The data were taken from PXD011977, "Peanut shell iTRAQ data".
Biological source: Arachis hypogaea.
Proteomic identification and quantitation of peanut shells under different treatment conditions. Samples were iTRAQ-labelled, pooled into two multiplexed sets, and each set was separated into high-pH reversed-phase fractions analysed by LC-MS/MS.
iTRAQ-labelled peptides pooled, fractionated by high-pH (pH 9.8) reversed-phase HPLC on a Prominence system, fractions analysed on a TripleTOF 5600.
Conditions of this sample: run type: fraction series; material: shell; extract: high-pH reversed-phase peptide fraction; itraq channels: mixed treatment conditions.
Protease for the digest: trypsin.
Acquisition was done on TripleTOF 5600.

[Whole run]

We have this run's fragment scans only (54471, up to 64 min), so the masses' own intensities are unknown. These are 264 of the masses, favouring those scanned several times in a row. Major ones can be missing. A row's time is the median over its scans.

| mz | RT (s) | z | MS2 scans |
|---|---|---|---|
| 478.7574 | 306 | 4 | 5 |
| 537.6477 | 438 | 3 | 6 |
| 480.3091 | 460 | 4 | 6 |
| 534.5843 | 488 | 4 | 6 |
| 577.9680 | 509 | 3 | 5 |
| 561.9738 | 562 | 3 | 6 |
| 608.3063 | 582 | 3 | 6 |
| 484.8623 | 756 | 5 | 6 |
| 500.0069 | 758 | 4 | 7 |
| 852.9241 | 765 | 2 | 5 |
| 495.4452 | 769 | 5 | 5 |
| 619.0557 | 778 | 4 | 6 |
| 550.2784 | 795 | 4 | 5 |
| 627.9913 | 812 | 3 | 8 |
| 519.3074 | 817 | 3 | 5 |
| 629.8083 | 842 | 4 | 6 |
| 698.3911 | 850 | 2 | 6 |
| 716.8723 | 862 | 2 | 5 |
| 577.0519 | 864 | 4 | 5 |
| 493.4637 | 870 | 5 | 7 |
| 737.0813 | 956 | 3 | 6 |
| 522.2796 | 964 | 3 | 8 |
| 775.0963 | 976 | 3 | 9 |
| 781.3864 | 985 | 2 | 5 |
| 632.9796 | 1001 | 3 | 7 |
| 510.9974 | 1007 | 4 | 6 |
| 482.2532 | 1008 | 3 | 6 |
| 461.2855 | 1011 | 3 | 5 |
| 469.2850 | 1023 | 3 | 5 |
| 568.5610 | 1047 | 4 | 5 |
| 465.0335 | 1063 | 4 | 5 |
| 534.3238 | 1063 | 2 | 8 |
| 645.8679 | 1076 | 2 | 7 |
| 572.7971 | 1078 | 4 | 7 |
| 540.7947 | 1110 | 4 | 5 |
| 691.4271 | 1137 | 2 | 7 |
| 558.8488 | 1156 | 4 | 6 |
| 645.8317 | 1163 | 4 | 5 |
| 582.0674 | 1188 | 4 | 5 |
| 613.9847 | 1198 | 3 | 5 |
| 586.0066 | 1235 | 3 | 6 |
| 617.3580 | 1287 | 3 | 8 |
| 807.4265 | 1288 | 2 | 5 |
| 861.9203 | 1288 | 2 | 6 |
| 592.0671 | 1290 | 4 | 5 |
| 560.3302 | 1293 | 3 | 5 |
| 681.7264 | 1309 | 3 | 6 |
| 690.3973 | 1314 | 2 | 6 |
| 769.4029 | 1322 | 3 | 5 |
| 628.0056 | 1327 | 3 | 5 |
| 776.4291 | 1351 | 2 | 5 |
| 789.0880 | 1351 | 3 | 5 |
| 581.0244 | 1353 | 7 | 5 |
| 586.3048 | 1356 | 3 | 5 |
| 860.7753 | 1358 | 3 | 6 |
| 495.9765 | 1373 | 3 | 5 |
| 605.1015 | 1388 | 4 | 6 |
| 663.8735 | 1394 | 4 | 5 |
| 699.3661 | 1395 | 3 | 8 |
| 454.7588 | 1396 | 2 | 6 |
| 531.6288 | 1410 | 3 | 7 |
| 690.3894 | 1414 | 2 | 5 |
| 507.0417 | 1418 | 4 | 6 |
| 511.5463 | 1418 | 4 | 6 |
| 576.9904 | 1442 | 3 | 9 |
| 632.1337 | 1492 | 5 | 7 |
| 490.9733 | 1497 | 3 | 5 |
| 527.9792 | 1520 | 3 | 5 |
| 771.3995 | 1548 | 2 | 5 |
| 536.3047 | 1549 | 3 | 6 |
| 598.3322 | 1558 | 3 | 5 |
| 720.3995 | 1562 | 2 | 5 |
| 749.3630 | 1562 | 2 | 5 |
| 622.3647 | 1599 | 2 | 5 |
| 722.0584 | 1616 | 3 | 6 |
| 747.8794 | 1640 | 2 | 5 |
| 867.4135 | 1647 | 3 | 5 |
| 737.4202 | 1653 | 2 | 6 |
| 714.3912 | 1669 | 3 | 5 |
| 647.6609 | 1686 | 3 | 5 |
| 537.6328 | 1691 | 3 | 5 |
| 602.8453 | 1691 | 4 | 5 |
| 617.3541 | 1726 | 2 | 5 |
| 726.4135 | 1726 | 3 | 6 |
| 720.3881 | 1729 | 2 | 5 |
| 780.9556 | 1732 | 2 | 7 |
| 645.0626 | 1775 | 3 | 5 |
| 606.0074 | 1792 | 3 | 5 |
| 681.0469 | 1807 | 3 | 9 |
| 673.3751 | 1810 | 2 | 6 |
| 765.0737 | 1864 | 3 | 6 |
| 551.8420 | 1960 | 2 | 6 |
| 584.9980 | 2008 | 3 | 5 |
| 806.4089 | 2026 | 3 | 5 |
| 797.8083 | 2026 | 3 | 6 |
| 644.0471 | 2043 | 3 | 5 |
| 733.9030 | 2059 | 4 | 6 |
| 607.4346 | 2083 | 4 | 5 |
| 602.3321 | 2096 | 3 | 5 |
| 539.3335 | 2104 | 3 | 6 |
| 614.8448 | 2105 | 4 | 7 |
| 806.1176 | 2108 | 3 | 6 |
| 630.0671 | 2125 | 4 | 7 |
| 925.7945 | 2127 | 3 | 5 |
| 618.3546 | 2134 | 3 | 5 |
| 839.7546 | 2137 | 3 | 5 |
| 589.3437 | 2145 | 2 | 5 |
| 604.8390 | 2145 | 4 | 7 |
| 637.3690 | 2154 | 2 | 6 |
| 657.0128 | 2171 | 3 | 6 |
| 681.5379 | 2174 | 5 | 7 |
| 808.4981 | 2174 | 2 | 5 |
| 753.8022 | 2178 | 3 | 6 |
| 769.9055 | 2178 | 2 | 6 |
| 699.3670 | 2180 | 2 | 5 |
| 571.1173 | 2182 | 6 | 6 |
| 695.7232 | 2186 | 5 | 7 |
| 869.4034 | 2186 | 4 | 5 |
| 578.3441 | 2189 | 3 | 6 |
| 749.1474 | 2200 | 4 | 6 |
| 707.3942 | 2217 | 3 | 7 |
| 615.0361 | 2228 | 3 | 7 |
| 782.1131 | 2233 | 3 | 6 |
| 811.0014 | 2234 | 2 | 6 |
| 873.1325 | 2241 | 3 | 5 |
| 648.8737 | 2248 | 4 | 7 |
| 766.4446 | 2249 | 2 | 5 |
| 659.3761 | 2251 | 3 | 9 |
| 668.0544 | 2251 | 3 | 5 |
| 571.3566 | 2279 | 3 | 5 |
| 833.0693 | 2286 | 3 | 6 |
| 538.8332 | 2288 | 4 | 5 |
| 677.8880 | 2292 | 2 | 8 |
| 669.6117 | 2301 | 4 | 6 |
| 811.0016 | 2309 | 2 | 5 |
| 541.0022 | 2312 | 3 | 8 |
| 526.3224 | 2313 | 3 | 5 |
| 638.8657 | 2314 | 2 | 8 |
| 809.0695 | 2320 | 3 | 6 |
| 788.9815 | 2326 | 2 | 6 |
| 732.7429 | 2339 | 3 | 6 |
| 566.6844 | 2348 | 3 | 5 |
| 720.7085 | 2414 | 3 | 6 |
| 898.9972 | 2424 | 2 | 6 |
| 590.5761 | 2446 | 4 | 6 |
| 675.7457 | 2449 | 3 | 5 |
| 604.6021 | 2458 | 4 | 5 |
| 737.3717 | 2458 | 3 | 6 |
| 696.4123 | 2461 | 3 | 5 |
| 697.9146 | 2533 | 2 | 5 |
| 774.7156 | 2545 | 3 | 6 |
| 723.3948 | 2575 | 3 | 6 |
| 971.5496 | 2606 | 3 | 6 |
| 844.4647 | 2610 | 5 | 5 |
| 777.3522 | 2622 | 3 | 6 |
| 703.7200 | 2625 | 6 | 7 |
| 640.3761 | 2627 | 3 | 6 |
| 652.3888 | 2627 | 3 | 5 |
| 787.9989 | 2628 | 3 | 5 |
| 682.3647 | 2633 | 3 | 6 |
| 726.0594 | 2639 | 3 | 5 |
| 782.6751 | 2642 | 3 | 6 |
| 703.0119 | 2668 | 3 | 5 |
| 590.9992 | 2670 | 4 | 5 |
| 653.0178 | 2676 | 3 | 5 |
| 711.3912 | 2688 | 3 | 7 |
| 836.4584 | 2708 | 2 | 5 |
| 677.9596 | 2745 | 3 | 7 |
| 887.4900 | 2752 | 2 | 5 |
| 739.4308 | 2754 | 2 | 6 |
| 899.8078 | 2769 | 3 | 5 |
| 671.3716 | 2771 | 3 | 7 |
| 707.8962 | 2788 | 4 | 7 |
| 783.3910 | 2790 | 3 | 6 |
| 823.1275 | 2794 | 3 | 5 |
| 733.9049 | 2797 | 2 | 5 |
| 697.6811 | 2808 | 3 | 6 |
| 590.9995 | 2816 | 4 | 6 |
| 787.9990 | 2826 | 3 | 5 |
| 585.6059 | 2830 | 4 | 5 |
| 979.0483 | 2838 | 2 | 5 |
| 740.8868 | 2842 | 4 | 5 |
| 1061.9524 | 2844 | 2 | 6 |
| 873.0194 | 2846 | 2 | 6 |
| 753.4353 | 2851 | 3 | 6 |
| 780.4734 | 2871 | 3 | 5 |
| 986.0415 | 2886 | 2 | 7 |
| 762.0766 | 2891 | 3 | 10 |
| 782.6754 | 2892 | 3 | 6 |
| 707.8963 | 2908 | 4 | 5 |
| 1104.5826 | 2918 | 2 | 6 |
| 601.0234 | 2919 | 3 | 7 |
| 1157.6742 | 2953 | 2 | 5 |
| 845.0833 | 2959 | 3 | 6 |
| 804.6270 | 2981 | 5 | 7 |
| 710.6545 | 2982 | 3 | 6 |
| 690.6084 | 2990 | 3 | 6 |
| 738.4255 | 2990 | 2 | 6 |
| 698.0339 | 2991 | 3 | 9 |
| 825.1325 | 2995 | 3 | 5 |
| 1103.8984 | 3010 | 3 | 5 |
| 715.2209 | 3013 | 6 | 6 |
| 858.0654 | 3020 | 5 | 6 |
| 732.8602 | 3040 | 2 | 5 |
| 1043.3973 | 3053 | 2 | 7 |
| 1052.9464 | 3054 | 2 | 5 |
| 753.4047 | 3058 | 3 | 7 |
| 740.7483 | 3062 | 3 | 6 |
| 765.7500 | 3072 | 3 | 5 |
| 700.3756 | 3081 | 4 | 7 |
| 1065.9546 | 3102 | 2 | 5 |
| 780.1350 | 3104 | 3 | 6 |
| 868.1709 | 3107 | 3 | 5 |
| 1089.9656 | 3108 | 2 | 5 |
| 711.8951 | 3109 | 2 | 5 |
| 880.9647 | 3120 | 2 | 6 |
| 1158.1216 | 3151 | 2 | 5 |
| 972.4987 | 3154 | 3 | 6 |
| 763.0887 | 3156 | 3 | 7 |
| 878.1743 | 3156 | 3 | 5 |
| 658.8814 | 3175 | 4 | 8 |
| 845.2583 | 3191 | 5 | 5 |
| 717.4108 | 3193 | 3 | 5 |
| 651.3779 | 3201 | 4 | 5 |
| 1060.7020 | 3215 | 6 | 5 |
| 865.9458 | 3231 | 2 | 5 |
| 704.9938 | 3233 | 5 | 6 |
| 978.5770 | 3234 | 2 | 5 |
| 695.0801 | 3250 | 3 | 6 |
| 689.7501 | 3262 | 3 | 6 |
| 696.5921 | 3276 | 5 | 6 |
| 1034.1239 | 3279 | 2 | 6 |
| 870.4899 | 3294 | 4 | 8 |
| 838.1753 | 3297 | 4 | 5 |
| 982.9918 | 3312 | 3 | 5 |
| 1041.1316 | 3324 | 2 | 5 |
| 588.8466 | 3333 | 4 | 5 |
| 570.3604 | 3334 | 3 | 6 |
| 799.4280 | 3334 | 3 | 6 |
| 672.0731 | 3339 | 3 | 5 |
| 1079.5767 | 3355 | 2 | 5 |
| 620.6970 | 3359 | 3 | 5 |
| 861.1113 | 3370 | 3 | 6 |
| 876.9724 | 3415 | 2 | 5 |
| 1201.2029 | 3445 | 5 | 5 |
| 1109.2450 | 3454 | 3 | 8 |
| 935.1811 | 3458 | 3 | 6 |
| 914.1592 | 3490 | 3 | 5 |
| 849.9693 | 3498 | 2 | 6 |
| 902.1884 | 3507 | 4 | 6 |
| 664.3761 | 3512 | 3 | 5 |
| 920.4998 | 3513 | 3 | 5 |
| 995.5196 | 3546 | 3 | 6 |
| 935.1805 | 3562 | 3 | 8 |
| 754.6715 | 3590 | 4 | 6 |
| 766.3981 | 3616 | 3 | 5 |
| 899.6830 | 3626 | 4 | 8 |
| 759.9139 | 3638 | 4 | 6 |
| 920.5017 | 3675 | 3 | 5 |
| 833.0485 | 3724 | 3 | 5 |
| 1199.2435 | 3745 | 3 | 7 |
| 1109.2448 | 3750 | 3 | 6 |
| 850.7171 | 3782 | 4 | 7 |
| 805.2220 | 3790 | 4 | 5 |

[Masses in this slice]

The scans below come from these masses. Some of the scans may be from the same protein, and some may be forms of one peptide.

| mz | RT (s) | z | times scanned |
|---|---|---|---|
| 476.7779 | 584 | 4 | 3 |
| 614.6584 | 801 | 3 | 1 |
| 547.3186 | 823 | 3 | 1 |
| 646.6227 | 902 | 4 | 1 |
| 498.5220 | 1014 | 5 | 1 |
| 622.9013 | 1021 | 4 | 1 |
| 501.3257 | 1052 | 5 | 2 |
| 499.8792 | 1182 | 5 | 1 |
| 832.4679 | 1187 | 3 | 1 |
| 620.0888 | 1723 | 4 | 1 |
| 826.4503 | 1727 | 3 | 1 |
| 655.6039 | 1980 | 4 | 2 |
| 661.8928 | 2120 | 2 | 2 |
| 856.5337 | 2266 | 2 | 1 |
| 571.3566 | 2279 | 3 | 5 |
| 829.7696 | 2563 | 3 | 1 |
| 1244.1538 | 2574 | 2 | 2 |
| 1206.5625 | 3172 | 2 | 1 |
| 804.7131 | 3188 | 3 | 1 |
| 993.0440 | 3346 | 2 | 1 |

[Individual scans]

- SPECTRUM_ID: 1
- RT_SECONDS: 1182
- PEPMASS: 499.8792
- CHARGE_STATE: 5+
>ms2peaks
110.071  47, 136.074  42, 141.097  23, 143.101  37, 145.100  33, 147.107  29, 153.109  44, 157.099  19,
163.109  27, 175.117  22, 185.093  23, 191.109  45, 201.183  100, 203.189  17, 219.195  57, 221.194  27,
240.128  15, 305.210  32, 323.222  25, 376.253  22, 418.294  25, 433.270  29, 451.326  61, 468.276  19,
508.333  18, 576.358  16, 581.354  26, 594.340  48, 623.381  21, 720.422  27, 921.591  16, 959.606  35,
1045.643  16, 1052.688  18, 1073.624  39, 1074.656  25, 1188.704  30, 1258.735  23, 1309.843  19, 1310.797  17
Top hit: (itraq8)-RLTLGGGNNAFPSVSPDGK(itraq8)
Est. probability: 90%
Other contenders: none
Peak annotations: 451.326 [y1]; 508.333 [y2]; 594.340 [b9++]; 720.422 [y4]; 959.606 [b7]; 1045.643 [a8]; 1073.624 [b8]; 1258.735 [b10]

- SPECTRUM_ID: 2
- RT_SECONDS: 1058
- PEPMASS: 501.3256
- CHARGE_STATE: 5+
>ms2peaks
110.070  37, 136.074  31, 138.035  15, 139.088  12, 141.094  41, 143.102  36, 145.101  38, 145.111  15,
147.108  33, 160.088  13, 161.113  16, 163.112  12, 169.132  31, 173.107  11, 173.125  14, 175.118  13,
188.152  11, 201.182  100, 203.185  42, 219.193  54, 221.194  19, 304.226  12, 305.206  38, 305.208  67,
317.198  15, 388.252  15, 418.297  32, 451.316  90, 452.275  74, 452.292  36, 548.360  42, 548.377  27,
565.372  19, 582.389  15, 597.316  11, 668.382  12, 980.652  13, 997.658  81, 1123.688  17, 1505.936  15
Top hit: (itraq8)-FLK(itraq8)PVSIEK(itraq8)PK(itraq8)
Est. probability: 99%
Other contenders: none
Peak annotations: 305.208 [intact tag]; 451.316 [y1]; 452.275 [b1]; 548.377 [y2]; 565.372 [b2]; 980.652 [y3]; 997.658 [b3]; 1505.936 [y8]

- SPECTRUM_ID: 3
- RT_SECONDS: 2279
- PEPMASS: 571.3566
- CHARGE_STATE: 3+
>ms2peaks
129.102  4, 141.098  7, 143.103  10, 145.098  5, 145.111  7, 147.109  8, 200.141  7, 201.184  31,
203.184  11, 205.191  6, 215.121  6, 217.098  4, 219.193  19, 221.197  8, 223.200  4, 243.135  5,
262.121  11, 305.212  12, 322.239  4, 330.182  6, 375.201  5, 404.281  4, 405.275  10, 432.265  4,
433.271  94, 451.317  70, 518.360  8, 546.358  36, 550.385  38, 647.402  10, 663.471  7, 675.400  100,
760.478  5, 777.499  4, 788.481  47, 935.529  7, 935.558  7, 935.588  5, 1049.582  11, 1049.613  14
Top hit: (itraq8)-QIELFNLVK(itraq8)
Est. probability: 99%
Other contenders: none
Peak annotations: 243.135 [internal-IE]; 262.121 [internal-FN]; 305.212 [intact tag]; 375.201 [internal-LFN]; 405.275 [a1]; 433.271 [b1]; 451.317 [y1]; 518.360 [a2]; 546.358 [b2]; 550.385 [y2]; 647.402 [a3]; 663.471 [y3]; 675.400 [b3]; 760.478 [y4-NH3]; 777.499 [y4]; 788.481 [b4]; 935.558 [b5]; 1049.582 [b6]

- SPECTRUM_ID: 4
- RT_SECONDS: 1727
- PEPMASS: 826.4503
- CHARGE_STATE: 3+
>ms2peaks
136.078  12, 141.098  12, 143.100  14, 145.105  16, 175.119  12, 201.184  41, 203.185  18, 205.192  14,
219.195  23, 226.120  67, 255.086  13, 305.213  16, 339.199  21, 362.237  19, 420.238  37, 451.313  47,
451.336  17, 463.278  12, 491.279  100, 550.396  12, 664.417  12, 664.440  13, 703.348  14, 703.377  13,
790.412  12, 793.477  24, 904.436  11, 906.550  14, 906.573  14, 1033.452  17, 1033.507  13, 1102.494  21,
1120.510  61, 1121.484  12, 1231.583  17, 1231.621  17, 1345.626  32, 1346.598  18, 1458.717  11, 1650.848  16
Top hit: (itraq8)-GEPN(deam)SNESPQLLLENVK(itraq8)
Est. probability: 85%
Other contenders: (itraq8)-GEPNSN(deam)ESPQLLLENVK(itraq8) (confidence 15%)
The site of the modification is ambiguous.
Peak annotations under the best match: 226.120 [internal-PQ]; 305.213 [intact tag]; 362.237 [b1]; 451.313 [y1]; 463.278 [a2]; 491.279 [b2]; 550.396 [y2]; 664.440 [y3]; 703.348 [b4]; 793.477 [y4]; 904.436 [b6]; 906.550 [y5]; 1102.494 [b8-H2O]; 1120.510 [b8]; 1345.626 [b10]; 1458.717 [b11]

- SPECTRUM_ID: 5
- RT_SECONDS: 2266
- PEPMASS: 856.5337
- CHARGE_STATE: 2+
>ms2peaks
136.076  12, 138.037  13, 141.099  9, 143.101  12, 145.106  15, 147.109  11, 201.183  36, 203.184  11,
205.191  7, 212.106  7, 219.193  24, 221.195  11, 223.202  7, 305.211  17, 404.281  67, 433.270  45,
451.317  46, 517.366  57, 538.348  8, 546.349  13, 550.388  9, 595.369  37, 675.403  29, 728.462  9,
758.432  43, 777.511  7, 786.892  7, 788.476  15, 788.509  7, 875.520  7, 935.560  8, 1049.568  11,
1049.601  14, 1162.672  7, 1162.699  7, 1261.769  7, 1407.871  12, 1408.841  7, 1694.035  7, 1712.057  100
The same neutral mass as scan 3, at another charge and at about the same time. The peaks in common include that scan's b2, b3, b4, b5, b6, y1, y2 and y4.
Top hit: (itraq8)-QIELFNLVK(itraq8)
Est. probability: 99%
Other contenders: none
Peak annotations: 305.211 [intact tag]; 433.270 [b1]; 451.317 [y1]; 546.349 [b2]; 550.388 [y2]; 675.403 [b3]; 777.511 [y4]; 788.476 [b4]; 935.560 [b5]; 1049.601 [b6]; 1162.672 [b7]; 1261.769 [b8]; 1712.057 [precursor]

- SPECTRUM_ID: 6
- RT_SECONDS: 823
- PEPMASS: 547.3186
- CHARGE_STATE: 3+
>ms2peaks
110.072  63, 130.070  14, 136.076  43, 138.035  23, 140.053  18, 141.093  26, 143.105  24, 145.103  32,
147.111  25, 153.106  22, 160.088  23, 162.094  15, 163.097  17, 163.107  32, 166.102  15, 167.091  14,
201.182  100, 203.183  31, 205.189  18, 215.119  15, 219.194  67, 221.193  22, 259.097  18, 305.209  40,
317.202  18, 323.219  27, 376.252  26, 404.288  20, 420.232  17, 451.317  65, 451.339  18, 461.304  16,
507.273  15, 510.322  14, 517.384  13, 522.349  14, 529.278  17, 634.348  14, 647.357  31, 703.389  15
Top hit: not identified

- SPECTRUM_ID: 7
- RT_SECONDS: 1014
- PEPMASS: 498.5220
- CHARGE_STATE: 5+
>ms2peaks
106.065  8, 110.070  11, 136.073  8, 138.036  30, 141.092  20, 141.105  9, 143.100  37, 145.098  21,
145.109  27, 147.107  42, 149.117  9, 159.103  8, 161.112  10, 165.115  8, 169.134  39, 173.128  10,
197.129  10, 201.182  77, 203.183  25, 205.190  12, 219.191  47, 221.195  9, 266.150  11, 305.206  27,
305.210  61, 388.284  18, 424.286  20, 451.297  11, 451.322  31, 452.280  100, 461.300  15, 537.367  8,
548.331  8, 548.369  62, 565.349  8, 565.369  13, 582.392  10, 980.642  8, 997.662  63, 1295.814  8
Top hit: (itraq8)-FLK(itraq8)PVSIDK(itraq8)PK(itraq8)
Est. probability: 99%
Other contenders: none
Peak annotations: 305.210 [intact tag]; 424.286 [a1]; 451.322 [y1]; 452.280 [b1]; 537.367 [a2]; 548.369 [y2]; 565.369 [b2]; 980.642 [b3-NH3]; 997.662 [b3]; 1295.814 [y6]

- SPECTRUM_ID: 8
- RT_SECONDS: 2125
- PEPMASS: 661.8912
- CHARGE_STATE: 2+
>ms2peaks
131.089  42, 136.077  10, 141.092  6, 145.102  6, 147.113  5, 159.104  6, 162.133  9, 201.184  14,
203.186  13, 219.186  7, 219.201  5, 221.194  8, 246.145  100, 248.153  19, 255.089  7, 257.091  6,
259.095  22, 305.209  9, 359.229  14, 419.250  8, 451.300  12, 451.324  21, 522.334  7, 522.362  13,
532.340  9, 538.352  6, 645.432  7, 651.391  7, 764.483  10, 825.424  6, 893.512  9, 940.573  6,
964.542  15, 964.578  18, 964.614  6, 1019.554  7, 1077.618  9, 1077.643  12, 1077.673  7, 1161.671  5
Top hit: (itraq8)-AM(ox)VALSALAR
Est. probability: 35%
Other contenders: none
Peak annotations: 893.512 [b6]; 964.542 [b7]; 1077.618 [b8]

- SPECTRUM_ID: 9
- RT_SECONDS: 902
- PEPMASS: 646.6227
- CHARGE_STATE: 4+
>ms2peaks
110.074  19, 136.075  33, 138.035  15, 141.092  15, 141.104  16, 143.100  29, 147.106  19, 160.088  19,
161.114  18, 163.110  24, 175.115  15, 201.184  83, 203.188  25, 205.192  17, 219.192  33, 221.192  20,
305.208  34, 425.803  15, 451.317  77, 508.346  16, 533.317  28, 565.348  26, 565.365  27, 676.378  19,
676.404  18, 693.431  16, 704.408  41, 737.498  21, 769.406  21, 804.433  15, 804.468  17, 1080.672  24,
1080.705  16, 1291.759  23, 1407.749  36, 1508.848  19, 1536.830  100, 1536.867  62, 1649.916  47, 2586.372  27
Top hit: (itraq8)-K(itraq8)ITEPDDELLQQNK(itraq8)
Est. probability: 99%
Other contenders: none
Peak annotations: 425.803 [b2++]; 451.317 [y1]; 565.365 [y2]; 676.404 [y3-NH3]; 693.431 [y3]; 704.408 [b7++]; 737.498 [b1]; 804.468 [y4-NH3]; 1080.672 [b4]; 1508.848 [a8]; 1536.830 [b8]; 1649.916 [b9]

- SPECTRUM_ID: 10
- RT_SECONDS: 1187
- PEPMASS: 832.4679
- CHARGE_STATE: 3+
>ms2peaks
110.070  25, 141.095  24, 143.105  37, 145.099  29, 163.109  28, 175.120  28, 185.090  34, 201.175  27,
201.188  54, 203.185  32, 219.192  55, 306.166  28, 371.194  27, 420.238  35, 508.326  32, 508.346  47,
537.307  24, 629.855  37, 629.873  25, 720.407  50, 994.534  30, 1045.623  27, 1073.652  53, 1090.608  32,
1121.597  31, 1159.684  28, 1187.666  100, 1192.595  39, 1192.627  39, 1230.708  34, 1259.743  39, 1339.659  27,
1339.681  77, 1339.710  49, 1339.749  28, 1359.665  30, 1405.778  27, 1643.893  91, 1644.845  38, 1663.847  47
Top hit: (itraq8)-RLTLGGGNNAFPSVSPDGK(itraq8)
Est. probability: 90%
Other contenders: none
Peak annotations: 371.194 [internal-PSVS]; 508.346 [y2]; 629.855 [b10++]; 720.407 [y4]; 994.534 [b17++]; 1073.652 [b8]; 1090.608 [y8]; 1159.684 [a9]; 1187.666 [b9]; 1405.778 [b11]

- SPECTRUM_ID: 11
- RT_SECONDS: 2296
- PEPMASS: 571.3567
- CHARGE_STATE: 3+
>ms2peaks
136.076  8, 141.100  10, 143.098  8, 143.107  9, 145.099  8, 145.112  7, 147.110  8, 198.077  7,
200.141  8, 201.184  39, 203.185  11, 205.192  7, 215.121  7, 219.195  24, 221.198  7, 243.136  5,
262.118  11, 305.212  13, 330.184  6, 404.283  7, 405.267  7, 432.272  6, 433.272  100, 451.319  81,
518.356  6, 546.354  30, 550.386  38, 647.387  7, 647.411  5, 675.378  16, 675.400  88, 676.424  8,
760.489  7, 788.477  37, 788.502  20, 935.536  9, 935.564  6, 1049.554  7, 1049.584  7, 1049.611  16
The same precursor as scan 3 and at about the same time. The peaks in common include that scan's b1, b2, b3, b4, b5, b6, y1 and y2.
Top hit: (itraq8)-QIELFNLVK(itraq8)
Est. probability: 99%
Other contenders: none
Peak annotations: 243.136 [internal-IE]; 262.118 [internal-FN]; 305.212 [intact tag]; 433.272 [b1]; 451.319 [y1]; 518.356 [a2]; 546.354 [b2]; 550.386 [y2]; 647.411 [a3]; 675.400 [b3]; 760.489 [y4-NH3]; 788.477 [b4]; 935.564 [b5]; 1049.584 [b6]

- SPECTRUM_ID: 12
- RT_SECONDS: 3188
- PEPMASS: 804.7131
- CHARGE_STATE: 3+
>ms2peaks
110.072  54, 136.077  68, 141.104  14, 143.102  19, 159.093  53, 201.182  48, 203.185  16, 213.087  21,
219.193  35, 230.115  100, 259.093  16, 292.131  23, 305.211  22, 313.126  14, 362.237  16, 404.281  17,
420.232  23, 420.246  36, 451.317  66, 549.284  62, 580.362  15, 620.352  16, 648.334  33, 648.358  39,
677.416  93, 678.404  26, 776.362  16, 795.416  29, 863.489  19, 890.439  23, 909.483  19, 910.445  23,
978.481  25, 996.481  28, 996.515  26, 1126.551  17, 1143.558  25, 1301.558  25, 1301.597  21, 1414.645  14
Top hit: (itraq8)-GGPYC(cam)AFEDLHWLSNMPN
Est. probability: 70%
Other contenders: none
Peak annotations: 110.072 [H immonium]; 136.077 [Y immonium]; 159.093 [W immonium]; 213.087 [y2-NH3]; 230.115 [y2]; 305.211 [intact tag]; 362.237 [b1]; 776.362 [b11++]; 910.445 [b6]; 1301.558 [b9]; 1414.645 [b10]

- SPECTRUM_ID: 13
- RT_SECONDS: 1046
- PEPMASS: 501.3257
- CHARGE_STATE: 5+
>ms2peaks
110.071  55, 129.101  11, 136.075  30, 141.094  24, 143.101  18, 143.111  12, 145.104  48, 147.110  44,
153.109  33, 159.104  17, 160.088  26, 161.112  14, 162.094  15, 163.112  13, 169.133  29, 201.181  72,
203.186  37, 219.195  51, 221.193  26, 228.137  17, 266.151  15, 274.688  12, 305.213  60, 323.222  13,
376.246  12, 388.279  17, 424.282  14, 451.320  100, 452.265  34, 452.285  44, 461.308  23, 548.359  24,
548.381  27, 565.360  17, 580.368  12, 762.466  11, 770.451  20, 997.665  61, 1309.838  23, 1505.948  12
The same precursor as scan 2 and at about the same time. The peaks in common include scan 2's b1, b2, b3, y1, y2 and y8.
Top hit: (itraq8)-FLK(itraq8)PVSIEK(itraq8)PK(itraq8)
Est. probability: 99%
Other contenders: none
Peak annotations: 274.688 [y2++]; 305.213 [intact tag]; 424.282 [a1]; 451.320 [y1]; 452.285 [b1]; 548.381 [y2]; 565.360 [b2]; 762.466 [internal-SIEK(itraq8)]; 997.665 [b3]; 1309.838 [y6]; 1505.948 [y8]

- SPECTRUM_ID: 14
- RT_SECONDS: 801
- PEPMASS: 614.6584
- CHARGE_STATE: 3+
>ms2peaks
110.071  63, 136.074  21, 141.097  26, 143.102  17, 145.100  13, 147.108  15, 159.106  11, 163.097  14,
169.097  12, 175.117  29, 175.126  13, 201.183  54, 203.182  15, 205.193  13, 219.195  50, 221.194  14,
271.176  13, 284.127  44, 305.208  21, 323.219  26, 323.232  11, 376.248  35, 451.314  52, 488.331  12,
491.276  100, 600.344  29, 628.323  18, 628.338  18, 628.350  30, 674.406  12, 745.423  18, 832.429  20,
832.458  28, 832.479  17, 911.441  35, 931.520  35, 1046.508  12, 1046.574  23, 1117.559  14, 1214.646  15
Top hit: (itraq8)-ADHPADVSAGESLLR
Est. probability: 99%
Other contenders: none
Peak annotations: 110.071 [H immonium]; 169.097 [internal-PA]; 175.117 [y1]; 271.176 [y2-NH3]; 376.248 [b1]; 491.276 [b2]; 600.344 [a3]; 628.338 [b3]; 745.423 [y7]; 832.458 [y8]; 911.441 [b6]; 931.520 [y9]; 1214.646 [y12]

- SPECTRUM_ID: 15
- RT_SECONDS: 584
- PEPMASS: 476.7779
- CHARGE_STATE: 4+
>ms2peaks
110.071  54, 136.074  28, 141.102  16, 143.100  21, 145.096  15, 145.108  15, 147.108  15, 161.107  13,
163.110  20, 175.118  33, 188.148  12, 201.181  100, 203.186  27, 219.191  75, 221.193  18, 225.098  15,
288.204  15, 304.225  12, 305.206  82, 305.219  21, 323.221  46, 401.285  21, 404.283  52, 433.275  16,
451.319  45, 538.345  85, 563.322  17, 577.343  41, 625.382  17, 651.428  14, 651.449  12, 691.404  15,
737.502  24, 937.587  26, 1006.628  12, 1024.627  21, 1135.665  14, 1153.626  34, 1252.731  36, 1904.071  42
Top hit: (itraq8)-GK(itraq8)SC(cam)THSSK(itraq8)
Est. probability: 55%
Other contenders: none
Peak annotations: 110.071 [H immonium]; 451.319 [y1]; 538.345 [y2]; 563.322 [b5-NH3++]; 625.382 [y3]; 1904.071 [precursor]

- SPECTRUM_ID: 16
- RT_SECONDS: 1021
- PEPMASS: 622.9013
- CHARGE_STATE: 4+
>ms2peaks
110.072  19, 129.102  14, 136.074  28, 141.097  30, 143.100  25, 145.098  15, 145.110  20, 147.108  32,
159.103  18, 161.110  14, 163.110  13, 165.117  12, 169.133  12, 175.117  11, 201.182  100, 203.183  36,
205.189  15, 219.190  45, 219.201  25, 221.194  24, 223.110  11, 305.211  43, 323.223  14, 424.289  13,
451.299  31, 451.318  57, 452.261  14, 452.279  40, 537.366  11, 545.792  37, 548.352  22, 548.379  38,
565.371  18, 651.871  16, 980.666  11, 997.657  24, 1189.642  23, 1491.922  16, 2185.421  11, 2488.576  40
The same neutral mass as scan 7, in a different charge state and at about the same time. Shared peaks include scan 7's b1, b2, b3, y1 and y2.
Top hit: (itraq8)-FLK(itraq8)PVSIDK(itraq8)PK(itraq8)
Est. probability: 99%
Other contenders: none
Peak annotations: 305.211 [intact tag]; 424.289 [a1]; 451.318 [y1]; 452.279 [b1]; 537.366 [a2]; 548.352 [y4++]; 548.379 [y2]; 565.371 [b2]; 980.666 [y3]; 997.657 [b3]; 1491.922 [y8]; 2488.576 [precursor]

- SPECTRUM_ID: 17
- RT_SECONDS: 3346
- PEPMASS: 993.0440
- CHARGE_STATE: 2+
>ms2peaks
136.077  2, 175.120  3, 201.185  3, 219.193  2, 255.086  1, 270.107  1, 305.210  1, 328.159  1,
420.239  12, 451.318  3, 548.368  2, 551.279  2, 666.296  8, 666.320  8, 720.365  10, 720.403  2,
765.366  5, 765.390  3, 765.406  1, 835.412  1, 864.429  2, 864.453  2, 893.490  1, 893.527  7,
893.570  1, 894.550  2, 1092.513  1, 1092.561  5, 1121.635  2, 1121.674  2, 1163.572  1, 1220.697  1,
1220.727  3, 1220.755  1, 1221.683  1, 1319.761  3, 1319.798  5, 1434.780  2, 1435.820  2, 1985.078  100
Top hit: (itraq8)-DMDVVEVPTFLFIR
Est. probability: 99%
Other contenders: none
Peak annotations: 175.120 [y1]; 305.210 [intact tag]; 420.239 [b1]; 551.279 [b2]; 666.296 [b3]; 765.366 [b4]; 864.453 [b5]; 893.527 [y7]; 1092.561 [b7]; 1121.635 [y9]; 1220.697 [y10]; 1319.761 [y11]; 1434.780 [y12]; 1985.078 [precursor]

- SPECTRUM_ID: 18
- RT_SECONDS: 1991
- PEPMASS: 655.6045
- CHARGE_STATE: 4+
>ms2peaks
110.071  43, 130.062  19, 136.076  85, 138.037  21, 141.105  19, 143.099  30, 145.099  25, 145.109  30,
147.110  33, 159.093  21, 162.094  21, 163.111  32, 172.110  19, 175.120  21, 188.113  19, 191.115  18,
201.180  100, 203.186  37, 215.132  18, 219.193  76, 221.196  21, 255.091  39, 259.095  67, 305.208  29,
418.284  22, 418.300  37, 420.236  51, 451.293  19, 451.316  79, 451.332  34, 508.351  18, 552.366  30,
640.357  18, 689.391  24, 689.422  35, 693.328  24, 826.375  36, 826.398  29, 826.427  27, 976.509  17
Top hit: (itraq8)-LVGDVLYYGDSHSAVVQLHSR
Est. probability: 60%
Other contenders: none
Peak annotations: 110.071 [H immonium]; 136.076 [Y immonium]; 175.120 [y1]; 418.300 [b1]; 640.357 [y5]; 689.422 [b4]

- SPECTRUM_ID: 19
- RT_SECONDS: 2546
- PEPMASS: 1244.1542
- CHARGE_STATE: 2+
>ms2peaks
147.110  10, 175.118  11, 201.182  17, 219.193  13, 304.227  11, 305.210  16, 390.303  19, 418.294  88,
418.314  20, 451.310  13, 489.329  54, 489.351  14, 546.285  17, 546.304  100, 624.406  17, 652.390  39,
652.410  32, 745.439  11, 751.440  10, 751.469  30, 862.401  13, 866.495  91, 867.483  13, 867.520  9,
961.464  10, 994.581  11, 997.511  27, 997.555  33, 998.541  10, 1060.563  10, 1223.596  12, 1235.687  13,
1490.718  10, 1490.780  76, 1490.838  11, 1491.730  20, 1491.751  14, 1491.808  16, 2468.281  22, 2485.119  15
Top hit: (itraq8)-IAYVDMPGIYVVNSDGSNLR
Est. probability: 99%
Other contenders: none
Peak annotations: 175.118 [y1]; 305.210 [intact tag]; 390.303 [a1]; 418.294 [b1]; 489.329 [b2]; 546.304 [y5]; 624.406 [a3]; 652.390 [b3]; 751.469 [b4]; 862.401 [y8]; 866.495 [b5]; 961.464 [y9]; 1223.596 [y11]; 1490.780 [y14]

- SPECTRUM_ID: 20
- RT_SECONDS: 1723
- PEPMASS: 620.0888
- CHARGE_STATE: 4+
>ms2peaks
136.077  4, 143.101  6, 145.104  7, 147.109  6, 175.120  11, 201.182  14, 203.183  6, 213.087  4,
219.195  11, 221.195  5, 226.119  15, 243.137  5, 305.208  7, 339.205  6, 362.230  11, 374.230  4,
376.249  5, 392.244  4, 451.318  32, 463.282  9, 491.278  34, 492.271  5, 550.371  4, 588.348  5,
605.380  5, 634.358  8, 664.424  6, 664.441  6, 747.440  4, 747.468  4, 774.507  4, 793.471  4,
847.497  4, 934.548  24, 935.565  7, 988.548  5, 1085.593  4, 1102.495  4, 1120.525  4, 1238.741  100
Top hit: (itraq8)-GEPNSN(deam)ESPQLLLENVK(itraq8)
Est. probability: 40%
Other contenders: (itraq8)-GEPN(deam)SNESPQLLLENVK(itraq8) (confidence 30%)
The site of the modification is ambiguous.
Peak annotations under the best match: 339.205 [internal-PQL]; 362.230 [b1]; 451.318 [y1]; 463.282 [a2]; 491.278 [b2]; 664.424 [y3]; 793.471 [y4]; 1102.495 [b8-H2O]; 1120.525 [b8]

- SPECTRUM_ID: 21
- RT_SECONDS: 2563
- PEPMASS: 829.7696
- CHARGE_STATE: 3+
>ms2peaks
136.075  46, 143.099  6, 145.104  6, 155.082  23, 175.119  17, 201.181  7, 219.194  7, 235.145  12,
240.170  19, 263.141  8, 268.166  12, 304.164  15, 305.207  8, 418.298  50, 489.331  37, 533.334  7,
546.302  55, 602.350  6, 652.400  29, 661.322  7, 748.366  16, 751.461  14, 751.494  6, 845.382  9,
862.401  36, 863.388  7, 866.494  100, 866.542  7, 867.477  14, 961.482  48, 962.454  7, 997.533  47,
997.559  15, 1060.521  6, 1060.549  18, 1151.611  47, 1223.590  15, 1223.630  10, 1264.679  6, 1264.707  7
The same neutral mass as scan 19, in a different charge state and at about the same time. The peaks in common include scan 19's b3, b4, b5, y1, y5, y8, y9 and y11.
Top hit: (itraq8)-IAYVDMPGIYVVNSDGSNLR
Est. probability: 99%
Other contenders: none
Peak annotations: 136.075 [Y immonium]; 155.082 [internal-PG]; 175.119 [y1]; 235.145 [internal-YV-CO]; 263.141 [internal-YV]; 268.166 [internal-PGI]; 418.298 [b1]; 489.331 [b2]; 546.302 [y5]; 652.400 [b3]; 661.322 [y6]; 748.366 [y7]; 751.461 [b4]; 845.382 [y8-NH3]; 862.401 [y8]; 866.494 [b5]; 961.482 [y9]; 997.533 [b6]; 1060.549 [y10]; 1151.611 [b8]; 1223.590 [y11]; 1264.679 [b9]

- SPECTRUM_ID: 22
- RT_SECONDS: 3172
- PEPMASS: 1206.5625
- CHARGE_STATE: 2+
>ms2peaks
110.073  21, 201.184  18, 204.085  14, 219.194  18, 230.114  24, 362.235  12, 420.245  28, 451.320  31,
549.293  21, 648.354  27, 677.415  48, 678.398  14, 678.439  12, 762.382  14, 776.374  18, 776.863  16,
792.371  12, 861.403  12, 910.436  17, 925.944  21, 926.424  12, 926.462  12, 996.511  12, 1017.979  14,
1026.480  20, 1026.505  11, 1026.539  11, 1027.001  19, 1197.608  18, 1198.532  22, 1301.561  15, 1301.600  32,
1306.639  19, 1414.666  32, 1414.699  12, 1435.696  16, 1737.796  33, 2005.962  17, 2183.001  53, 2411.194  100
Top hit: (itraq8)-GGPYC(cam)AFEDLHWLSNMPN
Est. probability: 99%
Other contenders: none
Peak annotations: 110.073 [H immonium]; 230.114 [y2]; 362.235 [b1]; 776.374 [b11++]; 861.403 [y7]; 910.436 [b6]; 925.944 [b13++]; 1017.979 [b15-NH3++]; 1026.480 [b15++]; 1301.561 [b9]; 1414.666 [b10]; 1737.796 [b12]; 2183.001 [b16]

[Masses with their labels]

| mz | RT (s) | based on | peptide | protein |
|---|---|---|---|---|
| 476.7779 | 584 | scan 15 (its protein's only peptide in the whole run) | (itraq8)-GK(itraq8)SC(cam)THSSK(itraq8) (uncertain) | Uncharacterized protein (A0A444WRL0), if the peptide is right (rests on one peptide) |
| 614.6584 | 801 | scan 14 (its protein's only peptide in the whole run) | (itraq8)-ADHPADVSAGESLLR | Protein NRT1/ PTR FAMILY 4.6 (A0A444ZV86) (rests on one peptide) |
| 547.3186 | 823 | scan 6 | unknown | - |
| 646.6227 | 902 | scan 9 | (itraq8)-K(itraq8)ITEPDDELLQQNK(itraq8) | ATP-dependent DNA helicase 2 subunit KU80 (A0A445E9Q4) |
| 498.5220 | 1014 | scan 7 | (itraq8)-FLK(itraq8)PVSIDK(itraq8)PK(itraq8) | a variant or close relative of Dipeptidylpeptidase IV N-terminal domain-containing protein (A0A445BT13) |
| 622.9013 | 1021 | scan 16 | (itraq8)-FLK(itraq8)PVSIDK(itraq8)PK(itraq8) | a variant or close relative of Dipeptidylpeptidase IV N-terminal domain-containing protein (A0A445BT13) |
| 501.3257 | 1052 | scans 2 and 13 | (itraq8)-FLK(itraq8)PVSIEK(itraq8)PK(itraq8) | Dipeptidylpeptidase IV N-terminal domain-containing protein (A0A445BT13) |
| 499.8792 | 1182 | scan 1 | (itraq8)-RLTLGGGNNAFPSVSPDGK(itraq8) | Dipeptidylpeptidase IV N-terminal domain-containing protein (A0A445BT13) |
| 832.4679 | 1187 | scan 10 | (itraq8)-RLTLGGGNNAFPSVSPDGK(itraq8) | Dipeptidylpeptidase IV N-terminal domain-containing protein (A0A445BT13) |
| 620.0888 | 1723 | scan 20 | (itraq8)-GEPNSN(deam)ESPQLLLENVK(itraq8) (only a guess) | Dipeptidylpeptidase IV N-terminal domain-containing protein (A0A445BT13), if the peptide is right |
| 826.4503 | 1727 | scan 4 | (itraq8)-GEPN(deam)SNESPQLLLENVK(itraq8) (site uncertain) | Dipeptidylpeptidase IV N-terminal domain-containing protein (A0A445BT13) |
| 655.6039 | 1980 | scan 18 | (itraq8)-LVGDVLYYGDSHSAVVQLHSR (uncertain) | Thioredoxin domain-containing protein (A0A445CJP2), if the peptide is right |
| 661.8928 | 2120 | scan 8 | (itraq8)-AM(ox)VALSALAR (only a guess) | ATP-dependent DNA helicase 2 subunit KU80 (A0A445E9Q4), if the peptide is right |
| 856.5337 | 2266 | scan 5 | (itraq8)-QIELFNLVK(itraq8) | Dipeptidylpeptidase IV N-terminal domain-containing protein (A0A445BT13) |
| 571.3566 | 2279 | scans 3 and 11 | (itraq8)-QIELFNLVK(itraq8) | Dipeptidylpeptidase IV N-terminal domain-containing protein (A0A445BT13) |
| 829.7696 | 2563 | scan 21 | (itraq8)-IAYVDMPGIYVVNSDGSNLR | Dipeptidylpeptidase IV N-terminal domain-containing protein (A0A445BT13) |
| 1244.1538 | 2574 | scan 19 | (itraq8)-IAYVDMPGIYVVNSDGSNLR | Dipeptidylpeptidase IV N-terminal domain-containing protein (A0A445BT13) |
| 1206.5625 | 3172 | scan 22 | (itraq8)-GGPYC(cam)AFEDLHWLSNMPN | Dipeptidylpeptidase IV N-terminal domain-containing protein (A0A445BT13) |
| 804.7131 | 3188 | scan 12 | (itraq8)-GGPYC(cam)AFEDLHWLSNMPN (uncertain) | Dipeptidylpeptidase IV N-terminal domain-containing protein (A0A445BT13), if the peptide is right |
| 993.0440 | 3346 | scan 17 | (itraq8)-DMDVVEVPTFLFIR | Thioredoxin domain-containing protein (A0A445CJP2) |

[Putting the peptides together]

- Scans 1, 2, 3, 4, 5, 7, 10, 11, 13, 16, 19, 21 and 22: 7 peptides of Dipeptidylpeptidase IV N-terminal domain-containing protein (Ahy_A08g038268, A0A445BT13) or of its close relatives. Scans 12 and 20 may belong here too.